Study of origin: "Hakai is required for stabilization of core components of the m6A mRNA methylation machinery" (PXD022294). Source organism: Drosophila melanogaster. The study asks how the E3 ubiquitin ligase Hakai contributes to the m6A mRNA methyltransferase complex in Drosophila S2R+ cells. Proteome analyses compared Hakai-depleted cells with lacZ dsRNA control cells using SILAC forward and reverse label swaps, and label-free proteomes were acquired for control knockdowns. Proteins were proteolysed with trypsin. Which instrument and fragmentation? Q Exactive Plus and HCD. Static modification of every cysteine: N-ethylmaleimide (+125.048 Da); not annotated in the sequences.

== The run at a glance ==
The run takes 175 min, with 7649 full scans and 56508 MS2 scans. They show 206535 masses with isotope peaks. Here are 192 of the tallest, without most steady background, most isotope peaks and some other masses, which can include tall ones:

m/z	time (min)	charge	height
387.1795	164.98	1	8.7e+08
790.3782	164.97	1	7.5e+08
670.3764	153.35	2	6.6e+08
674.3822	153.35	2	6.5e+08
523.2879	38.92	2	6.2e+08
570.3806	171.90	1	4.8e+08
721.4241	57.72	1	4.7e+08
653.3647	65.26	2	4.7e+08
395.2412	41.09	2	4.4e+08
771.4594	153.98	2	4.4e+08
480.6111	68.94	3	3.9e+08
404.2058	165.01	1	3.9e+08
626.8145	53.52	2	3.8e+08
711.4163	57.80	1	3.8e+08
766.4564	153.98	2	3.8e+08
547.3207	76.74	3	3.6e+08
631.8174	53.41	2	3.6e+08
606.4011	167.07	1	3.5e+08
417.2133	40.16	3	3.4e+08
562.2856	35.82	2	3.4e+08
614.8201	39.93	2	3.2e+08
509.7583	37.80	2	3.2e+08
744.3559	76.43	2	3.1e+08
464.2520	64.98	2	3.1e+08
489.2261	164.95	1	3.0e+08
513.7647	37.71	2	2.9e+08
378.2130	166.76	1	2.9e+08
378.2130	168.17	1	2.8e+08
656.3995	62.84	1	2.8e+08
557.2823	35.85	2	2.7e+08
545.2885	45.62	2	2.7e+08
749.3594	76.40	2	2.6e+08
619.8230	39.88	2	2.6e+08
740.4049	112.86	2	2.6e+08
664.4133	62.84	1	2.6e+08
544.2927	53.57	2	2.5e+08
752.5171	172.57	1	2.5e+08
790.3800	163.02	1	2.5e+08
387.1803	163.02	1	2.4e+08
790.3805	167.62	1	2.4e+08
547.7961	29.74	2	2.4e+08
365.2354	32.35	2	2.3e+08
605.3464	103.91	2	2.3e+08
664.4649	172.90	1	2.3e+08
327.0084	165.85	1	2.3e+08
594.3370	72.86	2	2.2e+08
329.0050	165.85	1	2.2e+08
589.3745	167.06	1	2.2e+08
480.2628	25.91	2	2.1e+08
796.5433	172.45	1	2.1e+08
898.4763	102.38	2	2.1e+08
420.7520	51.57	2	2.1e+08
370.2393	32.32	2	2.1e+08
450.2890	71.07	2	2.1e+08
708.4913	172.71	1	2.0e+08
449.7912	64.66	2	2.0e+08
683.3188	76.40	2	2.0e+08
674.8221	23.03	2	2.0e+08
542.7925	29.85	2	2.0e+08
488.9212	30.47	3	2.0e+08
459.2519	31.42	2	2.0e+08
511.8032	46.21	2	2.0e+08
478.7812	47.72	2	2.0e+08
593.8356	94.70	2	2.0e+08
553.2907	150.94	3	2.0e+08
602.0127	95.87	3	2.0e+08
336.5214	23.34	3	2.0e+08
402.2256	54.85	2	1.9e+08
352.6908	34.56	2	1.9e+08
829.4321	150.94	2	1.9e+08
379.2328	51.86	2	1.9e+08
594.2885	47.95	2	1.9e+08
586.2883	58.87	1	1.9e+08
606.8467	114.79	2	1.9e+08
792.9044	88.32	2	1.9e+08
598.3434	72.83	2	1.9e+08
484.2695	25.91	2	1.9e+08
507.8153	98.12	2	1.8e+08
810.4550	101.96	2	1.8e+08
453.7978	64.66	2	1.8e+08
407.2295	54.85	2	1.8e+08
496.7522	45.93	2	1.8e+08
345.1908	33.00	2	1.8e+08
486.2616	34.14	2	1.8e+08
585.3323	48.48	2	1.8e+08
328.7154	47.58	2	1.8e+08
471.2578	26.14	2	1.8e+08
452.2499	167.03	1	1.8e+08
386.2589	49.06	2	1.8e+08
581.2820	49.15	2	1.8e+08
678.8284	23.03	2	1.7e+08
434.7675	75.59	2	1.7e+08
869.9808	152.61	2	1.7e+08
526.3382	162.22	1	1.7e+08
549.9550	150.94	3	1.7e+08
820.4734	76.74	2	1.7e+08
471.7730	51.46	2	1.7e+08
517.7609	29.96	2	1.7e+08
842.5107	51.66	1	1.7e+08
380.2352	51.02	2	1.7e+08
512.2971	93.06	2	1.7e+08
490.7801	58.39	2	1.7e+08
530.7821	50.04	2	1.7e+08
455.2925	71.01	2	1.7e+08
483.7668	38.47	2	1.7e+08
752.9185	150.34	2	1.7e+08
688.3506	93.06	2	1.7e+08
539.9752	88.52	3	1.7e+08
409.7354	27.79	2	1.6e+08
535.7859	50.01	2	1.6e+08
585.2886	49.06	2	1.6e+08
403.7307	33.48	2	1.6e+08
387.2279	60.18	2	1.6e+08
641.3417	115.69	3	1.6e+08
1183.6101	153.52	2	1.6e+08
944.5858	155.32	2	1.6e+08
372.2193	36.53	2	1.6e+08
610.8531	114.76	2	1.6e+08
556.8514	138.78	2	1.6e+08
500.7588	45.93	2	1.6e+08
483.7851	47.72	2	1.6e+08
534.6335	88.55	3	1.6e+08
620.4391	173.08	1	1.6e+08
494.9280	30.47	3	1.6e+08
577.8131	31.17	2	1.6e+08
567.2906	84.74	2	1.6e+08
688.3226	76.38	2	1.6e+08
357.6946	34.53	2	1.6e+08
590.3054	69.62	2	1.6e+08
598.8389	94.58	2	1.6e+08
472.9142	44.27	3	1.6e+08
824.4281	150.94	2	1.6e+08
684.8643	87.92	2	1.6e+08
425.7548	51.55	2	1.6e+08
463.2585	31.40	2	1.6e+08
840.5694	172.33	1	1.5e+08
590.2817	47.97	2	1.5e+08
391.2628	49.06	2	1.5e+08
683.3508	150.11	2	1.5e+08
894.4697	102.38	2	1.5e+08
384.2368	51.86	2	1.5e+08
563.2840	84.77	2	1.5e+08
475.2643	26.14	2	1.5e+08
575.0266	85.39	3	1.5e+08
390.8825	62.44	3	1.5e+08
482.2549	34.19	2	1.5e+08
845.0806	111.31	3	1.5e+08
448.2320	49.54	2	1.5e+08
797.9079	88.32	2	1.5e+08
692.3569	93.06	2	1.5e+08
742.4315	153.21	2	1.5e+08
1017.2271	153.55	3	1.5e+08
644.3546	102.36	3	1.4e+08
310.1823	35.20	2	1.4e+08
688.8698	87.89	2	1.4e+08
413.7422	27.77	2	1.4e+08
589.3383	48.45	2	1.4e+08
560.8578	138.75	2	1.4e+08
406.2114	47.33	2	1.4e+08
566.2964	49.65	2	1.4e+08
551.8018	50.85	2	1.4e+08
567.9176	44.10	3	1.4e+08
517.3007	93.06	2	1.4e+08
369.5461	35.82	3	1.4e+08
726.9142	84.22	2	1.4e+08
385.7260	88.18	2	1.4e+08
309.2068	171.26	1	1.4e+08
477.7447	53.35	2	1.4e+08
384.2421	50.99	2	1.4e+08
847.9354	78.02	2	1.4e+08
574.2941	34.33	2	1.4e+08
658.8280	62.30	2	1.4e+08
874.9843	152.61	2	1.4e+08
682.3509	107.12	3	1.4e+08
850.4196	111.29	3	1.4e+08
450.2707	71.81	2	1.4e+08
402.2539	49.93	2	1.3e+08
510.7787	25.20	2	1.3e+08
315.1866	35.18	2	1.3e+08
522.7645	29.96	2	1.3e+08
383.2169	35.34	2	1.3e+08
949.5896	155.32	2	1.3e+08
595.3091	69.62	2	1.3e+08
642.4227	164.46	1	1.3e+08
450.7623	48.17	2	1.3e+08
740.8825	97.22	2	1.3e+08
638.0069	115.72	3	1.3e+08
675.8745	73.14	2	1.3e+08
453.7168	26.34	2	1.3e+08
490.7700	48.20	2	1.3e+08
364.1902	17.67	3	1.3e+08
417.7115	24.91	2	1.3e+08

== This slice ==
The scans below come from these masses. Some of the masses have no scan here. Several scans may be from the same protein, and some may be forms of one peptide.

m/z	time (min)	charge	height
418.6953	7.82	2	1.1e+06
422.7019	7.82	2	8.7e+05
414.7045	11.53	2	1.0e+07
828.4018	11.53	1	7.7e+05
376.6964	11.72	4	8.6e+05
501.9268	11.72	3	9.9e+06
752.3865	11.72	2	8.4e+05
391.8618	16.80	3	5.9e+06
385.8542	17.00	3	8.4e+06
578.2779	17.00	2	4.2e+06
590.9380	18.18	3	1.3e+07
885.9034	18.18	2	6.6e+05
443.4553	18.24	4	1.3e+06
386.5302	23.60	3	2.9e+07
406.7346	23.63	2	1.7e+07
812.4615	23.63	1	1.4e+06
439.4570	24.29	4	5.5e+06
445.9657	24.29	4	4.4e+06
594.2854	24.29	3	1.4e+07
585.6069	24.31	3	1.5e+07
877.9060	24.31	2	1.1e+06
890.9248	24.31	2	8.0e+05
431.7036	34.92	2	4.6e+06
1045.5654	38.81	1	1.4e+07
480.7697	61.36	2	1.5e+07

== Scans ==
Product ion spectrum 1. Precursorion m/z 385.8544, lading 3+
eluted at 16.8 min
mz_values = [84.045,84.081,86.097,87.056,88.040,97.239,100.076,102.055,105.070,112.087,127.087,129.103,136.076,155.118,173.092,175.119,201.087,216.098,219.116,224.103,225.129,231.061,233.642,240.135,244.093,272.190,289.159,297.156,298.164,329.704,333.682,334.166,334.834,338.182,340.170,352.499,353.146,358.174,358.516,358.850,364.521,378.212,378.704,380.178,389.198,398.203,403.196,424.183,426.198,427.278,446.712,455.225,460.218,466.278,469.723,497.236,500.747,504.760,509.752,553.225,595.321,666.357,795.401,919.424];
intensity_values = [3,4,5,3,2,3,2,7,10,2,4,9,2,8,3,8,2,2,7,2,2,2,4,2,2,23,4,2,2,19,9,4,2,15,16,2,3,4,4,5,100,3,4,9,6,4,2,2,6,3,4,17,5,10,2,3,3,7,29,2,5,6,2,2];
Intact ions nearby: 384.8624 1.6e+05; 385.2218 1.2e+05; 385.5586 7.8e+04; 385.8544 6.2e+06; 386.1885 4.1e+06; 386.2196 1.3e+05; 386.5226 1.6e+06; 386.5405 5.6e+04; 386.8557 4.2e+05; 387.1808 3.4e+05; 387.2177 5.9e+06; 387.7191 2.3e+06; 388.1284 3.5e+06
What each peak is:
mz,ion
175.119,y_1 +R
338.182,y_2 +Y
466.278,y_3 +K
233.642,y_3^2
595.321,y_4 +E
298.164,y_4^2
666.357,y_5 +A
333.682,y_5^2
795.401,y_6 +E
398.203,y_6^2
455.225,y_7^2 +N
504.760,y_8^2 +V
225.129,y_3-17^2
289.159,y_4-18^2
389.198,y_6-18^2
446.712,y_7-17^2
297.156,b_3-64
426.198,b_4-64
497.236,b_5-64
219.116,a_2
364.521,prec-64^3
380.178,prec-17^3
84.045,E-18 immonium
84.081,K-17 immonium
87.056,N immonium
102.055,E immonium
112.087,R-17 immonium
136.076,Y immonium
Likeliest peptide: M[+15.9949]VNEAEKYR (confidence 99%)
From: Heat shock 70 kDa protein cognate 4 (Hsc70-4, P11147)

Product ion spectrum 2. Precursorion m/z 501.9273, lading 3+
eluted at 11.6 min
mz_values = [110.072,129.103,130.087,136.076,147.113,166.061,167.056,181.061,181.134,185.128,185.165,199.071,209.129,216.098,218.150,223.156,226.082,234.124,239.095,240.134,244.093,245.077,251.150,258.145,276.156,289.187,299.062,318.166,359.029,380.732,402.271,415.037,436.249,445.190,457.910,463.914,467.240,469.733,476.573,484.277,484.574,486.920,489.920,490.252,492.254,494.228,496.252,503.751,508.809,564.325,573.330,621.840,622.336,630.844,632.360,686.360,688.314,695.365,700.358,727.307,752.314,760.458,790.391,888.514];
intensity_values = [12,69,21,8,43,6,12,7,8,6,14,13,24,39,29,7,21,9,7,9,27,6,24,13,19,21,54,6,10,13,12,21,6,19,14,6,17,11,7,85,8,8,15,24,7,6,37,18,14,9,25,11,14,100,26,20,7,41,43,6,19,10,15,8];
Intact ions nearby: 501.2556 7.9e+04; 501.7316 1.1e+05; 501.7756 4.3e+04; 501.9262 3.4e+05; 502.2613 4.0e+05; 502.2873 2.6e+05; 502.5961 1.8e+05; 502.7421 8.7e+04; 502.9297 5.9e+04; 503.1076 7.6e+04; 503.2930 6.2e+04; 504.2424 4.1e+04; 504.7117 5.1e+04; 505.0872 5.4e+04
What each peak is:
mz,ion
147.113,y_1 +K
218.150,y_2 +A
289.187,y_3 +A
402.271,y_4 +I
632.360,y_6 +ET
760.458,y_7 +K
380.732,y_7^2
888.514,y_8 +Q
508.809,y_9^2 +K
573.330,y_10^2 +E
630.844,y_11^2 +D
695.365,y_12^2 +E
463.914,y_12^3
244.093,b_2 +NE
129.103,y_1-18
130.087,y_1-17
436.249,y_8-17^2
564.325,y_10-18^2
621.840,y_11-18^2
622.336,y_11-17^2
686.360,y_12-18^2
226.082,b_2-18
216.098,a_2
496.252,prec-17^3
185.128,IA internal
240.134,EK-18 internal
245.077,ED internal
258.145,EK internal
Likeliest peptide: NEDEKQKETIAAK (confidence 99%)
From: Heat shock 70 kDa protein cognate 4 (Hsc70-4, P11147)

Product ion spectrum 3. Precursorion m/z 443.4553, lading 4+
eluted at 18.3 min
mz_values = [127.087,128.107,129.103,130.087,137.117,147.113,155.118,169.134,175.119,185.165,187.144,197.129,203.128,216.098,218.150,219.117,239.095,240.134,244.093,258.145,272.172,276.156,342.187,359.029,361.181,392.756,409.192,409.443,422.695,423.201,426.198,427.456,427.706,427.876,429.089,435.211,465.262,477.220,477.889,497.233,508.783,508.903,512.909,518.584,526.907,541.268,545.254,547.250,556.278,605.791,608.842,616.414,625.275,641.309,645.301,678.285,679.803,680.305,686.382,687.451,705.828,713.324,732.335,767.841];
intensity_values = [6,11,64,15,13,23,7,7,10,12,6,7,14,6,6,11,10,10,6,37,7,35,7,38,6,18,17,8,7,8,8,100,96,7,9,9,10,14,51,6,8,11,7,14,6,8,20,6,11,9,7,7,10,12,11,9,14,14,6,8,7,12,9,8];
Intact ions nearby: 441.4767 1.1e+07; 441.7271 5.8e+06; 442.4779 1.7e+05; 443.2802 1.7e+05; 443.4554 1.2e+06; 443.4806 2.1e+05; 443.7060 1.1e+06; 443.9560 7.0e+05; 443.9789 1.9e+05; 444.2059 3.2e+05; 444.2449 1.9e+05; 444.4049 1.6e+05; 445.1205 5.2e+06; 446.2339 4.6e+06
Against scan 1, the neutral mass is about 615.25 Da heavier. Shifted by that mass, divided by the ion's charge: scan 1's y_3^2 to 541.268 (y_8^2 here), y_4^2 to 605.791 (y_9^2 here), y_5^2 to 641.309 (y_10^2 here), y_6^2 to 705.828 (y_11^2 here).
What each peak is:
mz,ion
147.113,y_1 +K
276.156,y_2 +E
477.220,y_7^2
541.268,y_8^2 +K
361.181,y_8^3
605.791,y_9^2 +E
641.309,y_10^2 +A
427.876,y_10^3
705.828,y_11^2 +E
508.903,y_12^3 +N
129.103,y_1-18
130.087,y_1-17
258.145,y_2-18
426.198,b_4-64
497.233,b_5-64
219.117,a_2
427.456,prec-64^4
427.706,prec-64^4 isotope
Likeliest peptide: M[+15.9949]VNEAEKYRNEDEK (confidence 99%)
From: Heat shock 70 kDa protein cognate 4 (Hsc70-4, P11147)

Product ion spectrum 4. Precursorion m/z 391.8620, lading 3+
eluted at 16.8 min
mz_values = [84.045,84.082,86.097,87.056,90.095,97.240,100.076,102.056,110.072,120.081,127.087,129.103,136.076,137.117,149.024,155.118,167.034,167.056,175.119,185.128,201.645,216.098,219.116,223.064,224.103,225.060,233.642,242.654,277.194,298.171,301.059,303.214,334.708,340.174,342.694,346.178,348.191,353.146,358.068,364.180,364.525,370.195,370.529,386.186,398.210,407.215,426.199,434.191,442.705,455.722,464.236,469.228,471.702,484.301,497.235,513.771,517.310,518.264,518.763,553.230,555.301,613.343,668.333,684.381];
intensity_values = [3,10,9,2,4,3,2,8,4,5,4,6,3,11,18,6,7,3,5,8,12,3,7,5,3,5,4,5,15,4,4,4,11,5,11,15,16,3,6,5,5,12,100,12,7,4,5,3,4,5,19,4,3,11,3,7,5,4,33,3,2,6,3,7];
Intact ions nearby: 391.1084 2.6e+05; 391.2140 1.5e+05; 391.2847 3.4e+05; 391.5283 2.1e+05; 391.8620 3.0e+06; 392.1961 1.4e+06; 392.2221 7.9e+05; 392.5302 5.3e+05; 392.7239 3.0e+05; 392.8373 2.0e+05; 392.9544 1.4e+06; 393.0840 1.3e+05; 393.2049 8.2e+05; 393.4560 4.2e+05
Against scan 1, the neutral mass is about 18.02 Da heavier. Moved by the same mass, divided by the ion's charge: that scan's y_3 to 484.301, y_3^2 to 242.654, y_4 to 613.343, y_5 to 684.381, y_5^2 to 342.694.
What each peak is:
mz,ion
185.128,y_1 +R[+10.0083]
348.191,y_2 +Y
484.301,y_3 +K[+8.0142]
242.654,y_3^2
613.343,y_4 +E
684.381,y_5 +A
342.694,y_5^2
407.215,y_6^2 +E
464.236,y_7^2 +N
513.771,y_8^2 +V
298.171,y_4-18^2
398.210,y_6-18^2
455.722,y_7-17^2
426.199,b_4-64
497.235,b_5-64
219.116,a_2
370.529,prec-64^3
386.186,prec-17^3
84.045,E-18 immonium
87.056,N immonium
102.056,E immonium
136.076,Y immonium
Likeliest peptide: M[+15.9949]VNEAEK[+8.0142]YR[+10.0083] (confidence 99%)
From: Heat shock 70 kDa protein cognate 4 (Hsc70-4, P11147)

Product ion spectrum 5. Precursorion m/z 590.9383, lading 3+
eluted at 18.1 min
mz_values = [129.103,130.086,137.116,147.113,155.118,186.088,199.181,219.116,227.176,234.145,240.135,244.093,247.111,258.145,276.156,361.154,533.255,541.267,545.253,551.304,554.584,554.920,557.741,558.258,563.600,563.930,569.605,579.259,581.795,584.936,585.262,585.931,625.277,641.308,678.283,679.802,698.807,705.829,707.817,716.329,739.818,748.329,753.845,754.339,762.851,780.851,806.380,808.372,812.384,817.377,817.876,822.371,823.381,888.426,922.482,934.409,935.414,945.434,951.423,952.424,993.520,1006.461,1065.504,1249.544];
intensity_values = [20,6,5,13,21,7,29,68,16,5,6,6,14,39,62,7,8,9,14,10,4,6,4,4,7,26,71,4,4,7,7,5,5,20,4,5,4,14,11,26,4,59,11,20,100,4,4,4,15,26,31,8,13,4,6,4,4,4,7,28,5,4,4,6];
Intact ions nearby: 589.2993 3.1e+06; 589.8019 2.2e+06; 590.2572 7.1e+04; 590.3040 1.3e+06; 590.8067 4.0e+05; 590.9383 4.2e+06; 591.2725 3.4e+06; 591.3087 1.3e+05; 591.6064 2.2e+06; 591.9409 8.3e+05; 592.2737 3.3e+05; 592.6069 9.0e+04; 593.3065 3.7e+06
The same neutral mass as scan 3, in a different charge state and at about the same time. Shared peaks include that scan's y_1, y_2, y_8^2, y_10^2 and y_11^2.
What each peak is:
mz,ion
147.113,y_1 +K
276.156,y_2 +E
541.267,y_8^2
641.308,y_10^2 +AE
705.829,y_11^2 +E
762.851,y_12^2 +N
812.384,y_13^2 +V
247.111,b_2 +M[+15.9949]V
361.154,b_3 +N
748.329,b_12^2
129.103,y_1-18
130.086,y_1-17
258.145,y_2-18
935.414,y_7-18
753.845,y_12-18^2
754.339,y_12-17^2
739.818,b_12-17^2
219.116,a_2
569.605,prec-64^3
584.936,prec-18^3
585.262,prec-17^3
244.093,NE internal
Likeliest peptide: M[+15.9949]VNEAEKYRNEDEK (confidence 99%)
From: Heat shock 70 kDa protein cognate 4 (Hsc70-4, P11147)

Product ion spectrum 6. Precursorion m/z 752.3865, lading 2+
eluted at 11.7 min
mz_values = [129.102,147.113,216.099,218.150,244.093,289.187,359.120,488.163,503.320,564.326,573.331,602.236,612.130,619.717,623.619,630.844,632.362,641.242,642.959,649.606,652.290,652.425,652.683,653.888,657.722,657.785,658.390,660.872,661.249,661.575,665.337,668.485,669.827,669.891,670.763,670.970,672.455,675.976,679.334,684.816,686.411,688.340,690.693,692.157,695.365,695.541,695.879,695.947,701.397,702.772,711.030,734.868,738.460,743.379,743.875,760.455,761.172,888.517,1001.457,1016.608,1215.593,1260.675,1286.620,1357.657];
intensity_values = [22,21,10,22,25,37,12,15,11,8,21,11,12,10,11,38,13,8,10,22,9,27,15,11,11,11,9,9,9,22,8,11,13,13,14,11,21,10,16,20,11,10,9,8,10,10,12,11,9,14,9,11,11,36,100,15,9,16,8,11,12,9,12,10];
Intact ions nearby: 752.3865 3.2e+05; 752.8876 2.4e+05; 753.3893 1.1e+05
Same neutral mass as scan 2, in a different charge state and at about the same time. Shared peaks include that scan's y_2, y_3, y_6, y_7, y_8, y_10^2, y_11^2 and y_12^2.
What each peak is:
mz,ion
147.113,y_1 +K
218.150,y_2 +A
289.187,y_3 +A
503.320,y_5 +TI
632.362,y_6 +E
760.455,y_7 +K
888.517,y_8 +Q
1016.608,y_9 +K
573.331,y_10^2 +E
1260.675,y_11 +D
630.844,y_11^2
695.365,y_12^2 +E
244.093,b_2 +NE
359.120,b_3 +D
488.163,b_4 +E
1001.457,b_8
1215.593,b_10 +TI
1286.620,b_11 +A
1357.657,b_12 +A
679.334,b_12^2
129.102,y_1-18
564.326,y_10-18^2
216.099,a_2
743.379,prec-18^2
743.875,prec-17^2
Likeliest peptide: NEDEKQKETIAAK (confidence 99%)
From: Heat shock 70 kDa protein cognate 4 (Hsc70-4, P11147)

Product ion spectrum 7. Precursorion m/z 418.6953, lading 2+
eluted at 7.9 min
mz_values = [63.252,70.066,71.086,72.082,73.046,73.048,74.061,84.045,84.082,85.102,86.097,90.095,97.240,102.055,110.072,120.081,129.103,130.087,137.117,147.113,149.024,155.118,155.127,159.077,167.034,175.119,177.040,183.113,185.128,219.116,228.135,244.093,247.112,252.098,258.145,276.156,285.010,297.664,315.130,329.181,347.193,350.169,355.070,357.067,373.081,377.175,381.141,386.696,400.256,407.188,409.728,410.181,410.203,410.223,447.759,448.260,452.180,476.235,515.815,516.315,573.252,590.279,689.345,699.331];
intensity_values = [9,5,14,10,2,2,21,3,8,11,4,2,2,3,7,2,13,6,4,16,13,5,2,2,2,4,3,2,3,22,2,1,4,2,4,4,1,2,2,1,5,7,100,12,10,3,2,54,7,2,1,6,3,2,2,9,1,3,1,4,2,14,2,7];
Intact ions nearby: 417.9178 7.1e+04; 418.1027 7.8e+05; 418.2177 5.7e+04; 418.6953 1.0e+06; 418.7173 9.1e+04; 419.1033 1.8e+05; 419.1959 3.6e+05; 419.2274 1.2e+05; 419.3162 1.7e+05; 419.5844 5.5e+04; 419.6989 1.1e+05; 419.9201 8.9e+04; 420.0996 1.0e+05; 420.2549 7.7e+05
Against scan 1, the neutral mass is about 319.17 Da lighter. Moved by the same mass: scan 1's y_3 to 147.113 (y_1 here), y_4 to 276.156 (y_2 here), y_5 to 347.193 (y_3 here), y_6 to 476.235 (y_4 here).
What each peak is:
mz,ion
147.113,y_1 +K
276.156,y_2 +E
347.193,y_3 +A
476.235,y_4 +E
590.279,y_5 +N
689.345,y_6 +V
247.112,b_2 +M[+15.9949]V
129.103,y_1-18
130.087,y_1-17
258.145,y_2-18
329.181,y_3-18
573.252,y_5-17
183.113,b_2-64
219.116,a_2
386.696,prec-64^2
410.181,prec-17^2
315.130,NEA internal
72.082,V immonium
84.045,E-18 immonium
84.082,K-17 immonium
102.055,E immonium
Likeliest peptide: M[+15.9949]VNEAEK (confidence 99%)
From: Heat shock 70 kDa protein cognate 4 (Hsc70-4, P11147) (or a close relative)

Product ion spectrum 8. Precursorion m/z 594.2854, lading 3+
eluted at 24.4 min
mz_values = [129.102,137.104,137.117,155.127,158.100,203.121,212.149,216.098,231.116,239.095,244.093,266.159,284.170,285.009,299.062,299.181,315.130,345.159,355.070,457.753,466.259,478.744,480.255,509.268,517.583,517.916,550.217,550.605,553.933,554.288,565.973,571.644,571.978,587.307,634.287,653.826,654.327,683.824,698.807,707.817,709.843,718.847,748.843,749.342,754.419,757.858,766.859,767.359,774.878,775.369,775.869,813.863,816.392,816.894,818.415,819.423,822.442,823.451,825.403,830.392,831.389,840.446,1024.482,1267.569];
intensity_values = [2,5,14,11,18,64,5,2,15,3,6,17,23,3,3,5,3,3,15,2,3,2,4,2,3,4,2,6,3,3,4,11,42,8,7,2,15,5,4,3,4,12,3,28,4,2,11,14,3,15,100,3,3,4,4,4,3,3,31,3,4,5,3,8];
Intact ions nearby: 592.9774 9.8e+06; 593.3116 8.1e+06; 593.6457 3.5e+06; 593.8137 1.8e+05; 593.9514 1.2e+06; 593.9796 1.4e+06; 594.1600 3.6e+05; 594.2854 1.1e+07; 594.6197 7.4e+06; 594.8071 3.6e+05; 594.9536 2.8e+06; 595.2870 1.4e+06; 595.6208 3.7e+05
What each peak is:
mz,ion
155.127,y_1 +K[+8.0142]
284.170,y_2 +E
554.288,y_8^2
654.327,y_10^2 +AE
718.847,y_11^2 +E
775.869,y_12^2 +N
517.583,y_12^3
825.403,y_13^2 +V
550.605,y_13^3
231.116,b_2 +MV
345.159,b_3 +N
749.342,b_12^2
813.863,b_13^2 +E
137.117,y_1-18
266.159,y_2-18
709.843,y_11-18^2
766.859,y_12-18^2
767.359,y_12-17^2
816.392,y_13-18^2
816.894,y_13-17^2
203.121,a_2
216.098,NE-28 internal
244.093,NE internal
315.130,NEA internal
517.916,y_12^3 isotope
Likeliest peptide: MVNEAEK[+8.0142]YR[+10.0083]NEDEK[+8.0142] (confidence 99%)
From: Heat shock 70 kDa protein cognate 4 (Hsc70-4, P11147)

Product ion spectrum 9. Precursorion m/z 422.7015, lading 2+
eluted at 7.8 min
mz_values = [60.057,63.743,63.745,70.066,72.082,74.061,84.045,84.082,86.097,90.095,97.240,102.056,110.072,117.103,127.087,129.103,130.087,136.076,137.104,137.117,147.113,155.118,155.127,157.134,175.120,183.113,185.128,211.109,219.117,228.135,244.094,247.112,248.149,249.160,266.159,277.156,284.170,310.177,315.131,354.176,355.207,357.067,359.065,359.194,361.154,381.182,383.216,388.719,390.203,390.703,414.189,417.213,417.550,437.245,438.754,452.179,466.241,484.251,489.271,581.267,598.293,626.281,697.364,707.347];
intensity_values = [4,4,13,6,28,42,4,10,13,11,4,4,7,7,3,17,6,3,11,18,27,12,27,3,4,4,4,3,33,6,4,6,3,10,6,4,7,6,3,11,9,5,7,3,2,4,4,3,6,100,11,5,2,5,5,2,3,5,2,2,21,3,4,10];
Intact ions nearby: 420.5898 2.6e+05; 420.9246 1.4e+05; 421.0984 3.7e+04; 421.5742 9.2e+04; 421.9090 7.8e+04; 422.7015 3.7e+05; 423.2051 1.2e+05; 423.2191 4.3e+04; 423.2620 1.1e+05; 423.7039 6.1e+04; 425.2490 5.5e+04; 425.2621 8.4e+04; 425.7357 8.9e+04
Against scan 7, this peptide measures about 8.01 Da heavier. Recurring here: that scan's b_2. Shifted by that mass: that scan's y_1 to 155.127, y_2 to 284.170, y_3 to 355.207, y_4 to 484.251, y_5 to 598.293.
What each peak is:
mz,ion
155.127,y_1 +K[+8.0142]
284.170,y_2 +E
355.207,y_3 +A
484.251,y_4 +E
598.293,y_5 +N
697.364,y_6 +V
247.112,b_2 +M[+15.9949]V
361.154,b_3 +N
137.117,y_1-18
266.159,y_2-18
466.241,y_4-18
581.267,y_5-17
183.113,b_2-64
626.281,b_6-64
219.117,a_2
390.703,prec-64^2
414.189,prec-17^2
315.131,NEA internal
72.082,V immonium
84.045,E-18 immonium
102.056,E immonium
Likeliest peptide: M[+15.9949]VNEAEK[+8.0142] (confidence 99%)
From: Heat shock 70 kDa protein cognate 4 (Hsc70-4, P11147) (or a close relative)

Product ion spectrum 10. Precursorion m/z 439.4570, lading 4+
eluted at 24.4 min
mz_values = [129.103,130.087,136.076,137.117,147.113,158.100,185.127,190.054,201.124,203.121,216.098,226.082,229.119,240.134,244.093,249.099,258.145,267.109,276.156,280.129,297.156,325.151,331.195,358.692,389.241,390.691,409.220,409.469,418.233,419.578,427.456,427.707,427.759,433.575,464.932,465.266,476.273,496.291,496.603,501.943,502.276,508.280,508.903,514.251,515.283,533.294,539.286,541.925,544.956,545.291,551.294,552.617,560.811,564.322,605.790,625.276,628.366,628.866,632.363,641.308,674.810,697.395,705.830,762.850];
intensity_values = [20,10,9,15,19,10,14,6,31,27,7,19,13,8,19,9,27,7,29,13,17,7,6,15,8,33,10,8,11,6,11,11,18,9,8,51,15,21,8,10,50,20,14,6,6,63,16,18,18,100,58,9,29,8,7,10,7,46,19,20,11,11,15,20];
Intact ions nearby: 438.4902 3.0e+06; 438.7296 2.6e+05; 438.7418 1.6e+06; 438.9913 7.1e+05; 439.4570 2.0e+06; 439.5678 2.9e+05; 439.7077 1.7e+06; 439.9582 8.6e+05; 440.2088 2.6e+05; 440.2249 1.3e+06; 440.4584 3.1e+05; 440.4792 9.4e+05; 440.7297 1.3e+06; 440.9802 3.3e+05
Against scan 3, the neutral mass is about 15.99 Da lighter. Recurring here: scan 3's y_1, y_2, y_9^2, y_10^2, y_11^2 and y_12^3.
What each peak is:
mz,ion
147.113,y_1 +K
276.156,y_2 +E
605.790,y_9^2
641.308,y_10^2 +A
705.830,y_11^2 +E
762.850,y_12^2 +N
508.903,y_12^3
541.925,y_13^3 +V
129.103,y_1-18
130.087,y_1-17
258.145,y_2-18
203.121,a_2
136.076,Y immonium
Likeliest peptide: MVNEAEKYRNEDEK (confidence 99%)
From: Heat shock 70 kDa protein cognate 4 (Hsc70-4, P11147)
Another precursor seems to contribute: ENVGSLEK, 2+, precursor 438.23. Ions: b_2 244.093, y_3 389.241, y_4 476.273, y_5 533.294, y_6 632.363

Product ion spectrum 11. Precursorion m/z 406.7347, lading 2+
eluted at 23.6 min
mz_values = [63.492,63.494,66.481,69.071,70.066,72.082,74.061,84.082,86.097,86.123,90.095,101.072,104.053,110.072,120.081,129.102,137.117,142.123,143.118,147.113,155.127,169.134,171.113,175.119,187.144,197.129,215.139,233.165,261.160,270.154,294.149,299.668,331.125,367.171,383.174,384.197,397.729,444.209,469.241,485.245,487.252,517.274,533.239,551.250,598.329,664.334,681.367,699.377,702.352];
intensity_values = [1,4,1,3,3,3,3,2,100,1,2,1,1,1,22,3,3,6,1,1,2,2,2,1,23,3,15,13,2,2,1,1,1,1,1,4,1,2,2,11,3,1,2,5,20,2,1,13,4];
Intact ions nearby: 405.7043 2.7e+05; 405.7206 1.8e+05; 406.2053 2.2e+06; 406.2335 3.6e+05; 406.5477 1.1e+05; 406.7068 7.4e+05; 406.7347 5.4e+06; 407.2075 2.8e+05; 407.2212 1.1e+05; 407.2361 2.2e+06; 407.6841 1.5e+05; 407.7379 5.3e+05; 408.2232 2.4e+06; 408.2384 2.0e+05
What each peak is:
mz,ion
155.127,y_1 +K[+8.0142]
270.154,y_2 +D
384.197,y_3 +N
485.245,y_4 +T
598.329,y_5 +I
299.668,y_5^2
699.377,y_6 +T
215.139,b_2 +IT
137.117,y_1-18
367.171,y_3-17
681.367,y_6-18
197.129,b_2-18
187.144,a_2
397.729,prec-18^2
331.125,TND internal
444.209,ITND internal
74.061,T immonium
86.097,L/I immonium
Likeliest peptide: ITITNDK[+8.0142] (confidence 99%)
From: Heat shock 70 kDa protein cognate 4 (Hsc70-4, P11147) (or a close relative)

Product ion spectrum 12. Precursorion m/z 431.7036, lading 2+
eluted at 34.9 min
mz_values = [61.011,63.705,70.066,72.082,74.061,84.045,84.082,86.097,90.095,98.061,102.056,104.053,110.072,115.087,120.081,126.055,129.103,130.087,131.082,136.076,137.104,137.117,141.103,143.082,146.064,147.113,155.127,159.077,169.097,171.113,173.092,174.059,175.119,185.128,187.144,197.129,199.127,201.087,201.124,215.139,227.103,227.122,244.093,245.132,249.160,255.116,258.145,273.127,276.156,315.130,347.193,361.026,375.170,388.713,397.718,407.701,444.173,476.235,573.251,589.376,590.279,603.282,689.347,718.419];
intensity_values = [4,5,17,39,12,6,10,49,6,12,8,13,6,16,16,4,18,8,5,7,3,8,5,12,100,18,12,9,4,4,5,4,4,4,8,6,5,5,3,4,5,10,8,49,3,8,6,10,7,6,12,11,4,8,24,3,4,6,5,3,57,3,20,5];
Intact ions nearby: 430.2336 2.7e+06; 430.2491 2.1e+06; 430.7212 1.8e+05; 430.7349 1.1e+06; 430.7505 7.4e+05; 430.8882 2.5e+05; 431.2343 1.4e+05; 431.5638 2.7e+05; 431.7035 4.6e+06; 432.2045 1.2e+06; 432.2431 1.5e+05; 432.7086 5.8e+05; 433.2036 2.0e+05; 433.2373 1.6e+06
Compared with scan 7, this peptide measures about 26.02 Da heavier. The peaks in common include scan 7's y_1, y_2, y_3, y_4, y_5 and y_6. Moved by the same mass: scan 7's b_2 to 273.127.
What each peak is:
mz,ion
147.113,y_1 +K
276.156,y_2 +E
347.193,y_3 +A
476.235,y_4 +E
590.279,y_5 +N
689.347,y_6 +V
174.059,b_1 +[+42.0106]-M
273.127,b_2 +V
129.103,y_1-18
130.087,y_1-17
258.145,y_2-18
573.251,y_5-17
255.116,b_2-18
146.064,a_1
245.132,a_2
173.092,EA-28 internal
201.087,EA internal
244.093,NE internal
315.130,NEA internal
444.173,NEAE internal
72.082,V immonium
84.045,E-18 immonium
84.082,K-17 immonium
102.056,E immonium
104.053,M immonium
Likeliest peptide: [+42.0106]-MVNEAEK (confidence 80%)
From: Heat shock 70 kDa protein cognate 4 (Hsc70-4, P11147) (or a close relative), if the peptide is right

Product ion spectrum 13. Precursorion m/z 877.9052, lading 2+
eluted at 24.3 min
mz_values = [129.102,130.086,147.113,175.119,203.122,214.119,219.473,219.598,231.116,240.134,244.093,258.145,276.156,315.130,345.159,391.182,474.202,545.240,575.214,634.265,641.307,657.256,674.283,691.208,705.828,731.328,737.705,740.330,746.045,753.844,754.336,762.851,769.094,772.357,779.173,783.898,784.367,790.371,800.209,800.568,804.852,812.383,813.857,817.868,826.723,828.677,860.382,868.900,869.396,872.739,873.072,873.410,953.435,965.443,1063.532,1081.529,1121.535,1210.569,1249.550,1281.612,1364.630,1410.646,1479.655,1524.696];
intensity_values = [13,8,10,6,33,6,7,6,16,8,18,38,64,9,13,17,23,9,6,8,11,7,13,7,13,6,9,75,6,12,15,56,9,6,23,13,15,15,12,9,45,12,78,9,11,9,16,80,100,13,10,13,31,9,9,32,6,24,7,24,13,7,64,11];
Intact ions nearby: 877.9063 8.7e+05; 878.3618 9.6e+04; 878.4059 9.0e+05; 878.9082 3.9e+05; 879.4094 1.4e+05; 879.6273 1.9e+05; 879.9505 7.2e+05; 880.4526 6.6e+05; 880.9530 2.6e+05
The same neutral mass as scan 10, in a different charge state and at about the same time. Recurring here: scan 10's y_1, y_2, y_10^2, y_11^2 and y_12^2.
What each peak is:
mz,ion
147.113,y_1 +K
276.156,y_2 +E
391.182,y_3 +D
634.265,y_5 +NE
790.371,y_6 +R
953.435,y_7 +Y
1081.529,y_8 +K
1210.569,y_9 +E
1281.612,y_10 +A
641.307,y_10^2
1410.646,y_11 +E
705.828,y_11^2
1524.696,y_12 +N
762.851,y_12^2
812.383,y_13^2 +V
231.116,b_2 +MV
345.159,b_3 +N
474.202,b_4 +E
545.240,b_5 +A
674.283,b_6 +E
965.443,b_8 +KY
1121.535,b_9 +R
1364.630,b_11 +NE
1479.655,b_12 +D
740.330,b_12^2
804.852,b_13^2 +E
129.102,y_1-18
130.086,y_1-17
258.145,y_2-18
772.357,y_6-18
753.844,y_12-18^2
754.336,y_12-17^2
657.256,b_6-17
784.367,b_7-18
731.328,b_12-18^2
203.122,a_2
868.900,prec-18^2
869.396,prec-17^2
214.119,VN internal
244.093,NE internal
315.130,NEA internal
Likeliest peptide: MVNEAEKYRNEDEK (confidence 99%)
From: Heat shock 70 kDa protein cognate 4 (Hsc70-4, P11147)

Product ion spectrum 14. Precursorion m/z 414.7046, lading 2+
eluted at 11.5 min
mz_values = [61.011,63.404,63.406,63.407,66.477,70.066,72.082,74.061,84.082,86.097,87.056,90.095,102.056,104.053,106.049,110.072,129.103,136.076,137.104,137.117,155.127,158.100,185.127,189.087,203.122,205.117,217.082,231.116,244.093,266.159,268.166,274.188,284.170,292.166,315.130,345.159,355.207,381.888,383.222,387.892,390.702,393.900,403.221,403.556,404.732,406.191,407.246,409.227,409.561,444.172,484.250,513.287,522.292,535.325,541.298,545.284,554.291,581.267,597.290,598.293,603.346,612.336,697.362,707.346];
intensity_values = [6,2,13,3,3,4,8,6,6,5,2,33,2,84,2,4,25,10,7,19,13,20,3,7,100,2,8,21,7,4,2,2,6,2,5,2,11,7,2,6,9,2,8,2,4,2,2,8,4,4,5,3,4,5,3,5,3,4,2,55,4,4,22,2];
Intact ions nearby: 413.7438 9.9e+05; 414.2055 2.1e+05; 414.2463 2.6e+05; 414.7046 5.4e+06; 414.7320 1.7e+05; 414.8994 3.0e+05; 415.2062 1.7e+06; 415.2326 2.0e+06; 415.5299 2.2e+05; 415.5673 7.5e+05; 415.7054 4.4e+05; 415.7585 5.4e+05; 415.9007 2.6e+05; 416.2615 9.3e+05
Against scan 9, the neutral mass is about 15.99 Da lighter. Shared peaks include that scan's y_1, y_2, y_3, y_4, y_5 and y_6. Moved by the same mass: scan 9's b_2 to 231.116, b_3 to 345.159.
What each peak is:
mz,ion
155.127,y_1 +K[+8.0142]
284.170,y_2 +E
355.207,y_3 +A
484.250,y_4 +E
598.293,y_5 +N
697.362,y_6 +V
231.116,b_2 +MV
345.159,b_3 +N
137.117,y_1-18
266.159,y_2-18
581.267,y_5-17
203.122,a_2
406.191,prec-17^2
244.093,NE internal
315.130,NEA internal
444.172,NEAE internal
72.082,V immonium
87.056,N immonium
102.056,E immonium
104.053,M immonium
Likeliest peptide: MVNEAEK[+8.0142] (confidence 99%)
From: Heat shock 70 kDa protein cognate 4 (Hsc70-4, P11147) (or a close relative)

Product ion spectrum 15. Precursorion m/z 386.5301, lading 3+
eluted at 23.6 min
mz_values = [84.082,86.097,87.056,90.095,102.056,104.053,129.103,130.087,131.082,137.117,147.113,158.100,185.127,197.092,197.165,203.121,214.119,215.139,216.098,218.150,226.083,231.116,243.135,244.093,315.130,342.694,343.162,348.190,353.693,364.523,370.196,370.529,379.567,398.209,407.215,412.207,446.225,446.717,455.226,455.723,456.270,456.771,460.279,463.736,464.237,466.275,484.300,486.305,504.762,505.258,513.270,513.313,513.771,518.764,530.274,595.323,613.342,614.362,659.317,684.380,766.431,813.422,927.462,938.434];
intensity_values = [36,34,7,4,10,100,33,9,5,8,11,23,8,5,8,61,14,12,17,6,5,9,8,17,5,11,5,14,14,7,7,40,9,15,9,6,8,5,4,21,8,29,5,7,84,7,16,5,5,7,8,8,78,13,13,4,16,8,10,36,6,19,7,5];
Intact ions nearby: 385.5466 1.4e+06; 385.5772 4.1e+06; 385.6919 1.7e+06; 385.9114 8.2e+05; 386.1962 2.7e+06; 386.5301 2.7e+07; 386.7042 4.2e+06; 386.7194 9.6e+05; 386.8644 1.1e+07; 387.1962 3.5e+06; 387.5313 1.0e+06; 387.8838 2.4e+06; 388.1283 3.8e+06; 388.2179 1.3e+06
Relative to scan 4, the neutral mass is about 16.00 Da lighter. Recurring here: that scan's y_2, y_3, y_4, y_5, y_5^2, y_6^2, y_7^2 and y_8^2.
What each peak is:
mz,ion
185.127,y_1 +R[+10.0083]
348.190,y_2 +Y
484.300,y_3 +K[+8.0142]
613.342,y_4 +E
684.380,y_5 +A
342.694,y_5^2
813.422,y_6 +E
407.215,y_6^2
927.462,y_7 +N
464.237,y_7^2
513.771,y_8^2 +V
231.116,b_2 +MV
398.209,y_6-18^2
455.226,y_7-18^2
455.723,y_7-17^2
504.762,y_8-18^2
505.258,y_8-17^2
203.121,a_2
214.119,VN internal
216.098,NE-28 internal
226.083,NE-18 internal
244.093,NE internal
315.130,NEA internal
343.162,VNE internal
87.056,N immonium
102.056,E immonium
104.053,M immonium
Likeliest peptide: MVNEAEK[+8.0142]YR[+10.0083] (confidence 99%)
From: Heat shock 70 kDa protein cognate 4 (Hsc70-4, P11147)

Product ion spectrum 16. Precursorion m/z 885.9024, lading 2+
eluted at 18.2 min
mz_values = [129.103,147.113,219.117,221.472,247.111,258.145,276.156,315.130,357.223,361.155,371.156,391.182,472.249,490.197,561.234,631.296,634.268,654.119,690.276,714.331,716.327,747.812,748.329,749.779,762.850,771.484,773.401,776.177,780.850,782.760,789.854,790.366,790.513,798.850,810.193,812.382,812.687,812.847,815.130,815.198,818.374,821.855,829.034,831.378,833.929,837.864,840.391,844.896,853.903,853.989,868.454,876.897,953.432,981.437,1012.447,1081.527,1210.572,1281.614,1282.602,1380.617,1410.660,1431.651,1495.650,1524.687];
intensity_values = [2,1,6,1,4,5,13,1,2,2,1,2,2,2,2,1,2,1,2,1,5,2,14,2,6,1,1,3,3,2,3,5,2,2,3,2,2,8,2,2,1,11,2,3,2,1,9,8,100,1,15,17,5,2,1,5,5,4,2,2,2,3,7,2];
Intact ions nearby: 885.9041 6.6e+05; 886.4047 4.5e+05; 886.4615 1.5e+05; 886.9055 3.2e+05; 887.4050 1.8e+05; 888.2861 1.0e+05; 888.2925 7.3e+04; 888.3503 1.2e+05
Same neutral mass as scan 5, at another charge and at about the same time. Shared peaks include scan 5's b_2, b_3, b_12^2, y_1, y_2, y_12^2 and y_13^2.
What each peak is:
mz,ion
147.113,y_1 +K
276.156,y_2 +E
391.182,y_3 +D
634.268,y_5 +NE
790.366,y_6 +R
953.432,y_7 +Y
1081.527,y_8 +K
1210.572,y_9 +E
1281.614,y_10 +A
1410.660,y_11 +E
1524.687,y_12 +N
762.850,y_12^2
812.382,y_13^2 +V
247.111,b_2 +M[+15.9949]V
361.155,b_3 +N
490.197,b_4 +E
561.234,b_5 +A
690.276,b_6 +E
818.374,b_7 +K
981.437,b_8 +Y
1380.617,b_11 +RNE
1495.650,b_12 +D
748.329,b_12^2
812.847,b_13^2 +E
129.103,y_1-18
258.145,y_2-18
1431.651,b_12-64
219.117,a_2
853.903,prec-64^2
876.897,prec-18^2
315.130,NEA internal
Likeliest peptide: M[+15.9949]VNEAEKYRNEDEK (confidence 99%)
From: Heat shock 70 kDa protein cognate 4 (Hsc70-4, P11147)

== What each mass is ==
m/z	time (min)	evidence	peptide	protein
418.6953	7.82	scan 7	M[+15.9949]VNEAEK	Hsc70-4 (or a close relative)
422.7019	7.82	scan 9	M[+15.9949]VNEAEK[+8.0142]	Hsc70-4 (or a close relative)
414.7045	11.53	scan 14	MVNEAEK[+8.0142]	Hsc70-4 (or a close relative)
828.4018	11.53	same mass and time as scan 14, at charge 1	MVNEAEK[+8.0142]	Hsc70-4 (or a close relative)
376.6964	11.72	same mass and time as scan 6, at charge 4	NEDEKQKETIAAK	Hsc70-4
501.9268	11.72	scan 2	NEDEKQKETIAAK	Hsc70-4
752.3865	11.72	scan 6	NEDEKQKETIAAK	Hsc70-4
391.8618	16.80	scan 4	M[+15.9949]VNEAEK[+8.0142]YR[+10.0083]	Hsc70-4
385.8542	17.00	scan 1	M[+15.9949]VNEAEKYR	Hsc70-4
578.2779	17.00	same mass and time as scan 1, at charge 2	M[+15.9949]VNEAEKYR	Hsc70-4
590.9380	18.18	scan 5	M[+15.9949]VNEAEKYRNEDEK	Hsc70-4
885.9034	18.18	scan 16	M[+15.9949]VNEAEKYRNEDEK	Hsc70-4
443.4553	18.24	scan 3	M[+15.9949]VNEAEKYRNEDEK	Hsc70-4
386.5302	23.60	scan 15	MVNEAEK[+8.0142]YR[+10.0083]	Hsc70-4
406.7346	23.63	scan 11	ITITNDK[+8.0142]	Hsc70-4 (or a close relative)
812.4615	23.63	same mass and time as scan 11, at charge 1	ITITNDK[+8.0142]	Hsc70-4 (or a close relative)
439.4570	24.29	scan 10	MVNEAEKYRNEDEK	Hsc70-4
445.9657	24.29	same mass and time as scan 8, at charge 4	MVNEAEK[+8.0142]YR[+10.0083]NEDEK[+8.0142]	Hsc70-4
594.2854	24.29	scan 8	MVNEAEK[+8.0142]YR[+10.0083]NEDEK[+8.0142]	Hsc70-4
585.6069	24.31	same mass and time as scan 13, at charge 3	MVNEAEKYRNEDEK	Hsc70-4
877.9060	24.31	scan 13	MVNEAEKYRNEDEK	Hsc70-4
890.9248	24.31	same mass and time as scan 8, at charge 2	MVNEAEK[+8.0142]YR[+10.0083]NEDEK[+8.0142]	Hsc70-4
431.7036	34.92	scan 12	[+42.0106]-MVNEAEK (uncertain)	Hsc70-4 (or a close relative), if the peptide is right
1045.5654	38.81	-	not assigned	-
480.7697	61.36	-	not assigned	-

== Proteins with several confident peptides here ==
- Scans 1, 2, 3, 4, 5, 6, 7, 8, 9, 10, 11, 13, 14, 15 and 16: 5 peptides of Heat shock 70 kDa protein cognate 4 (Hsc70-4, P11147). These scans cover residues 501-507 and 518-539 of its 651 residues. 2 of the peptides could also come from a close relative. Scan 12 may belong here too.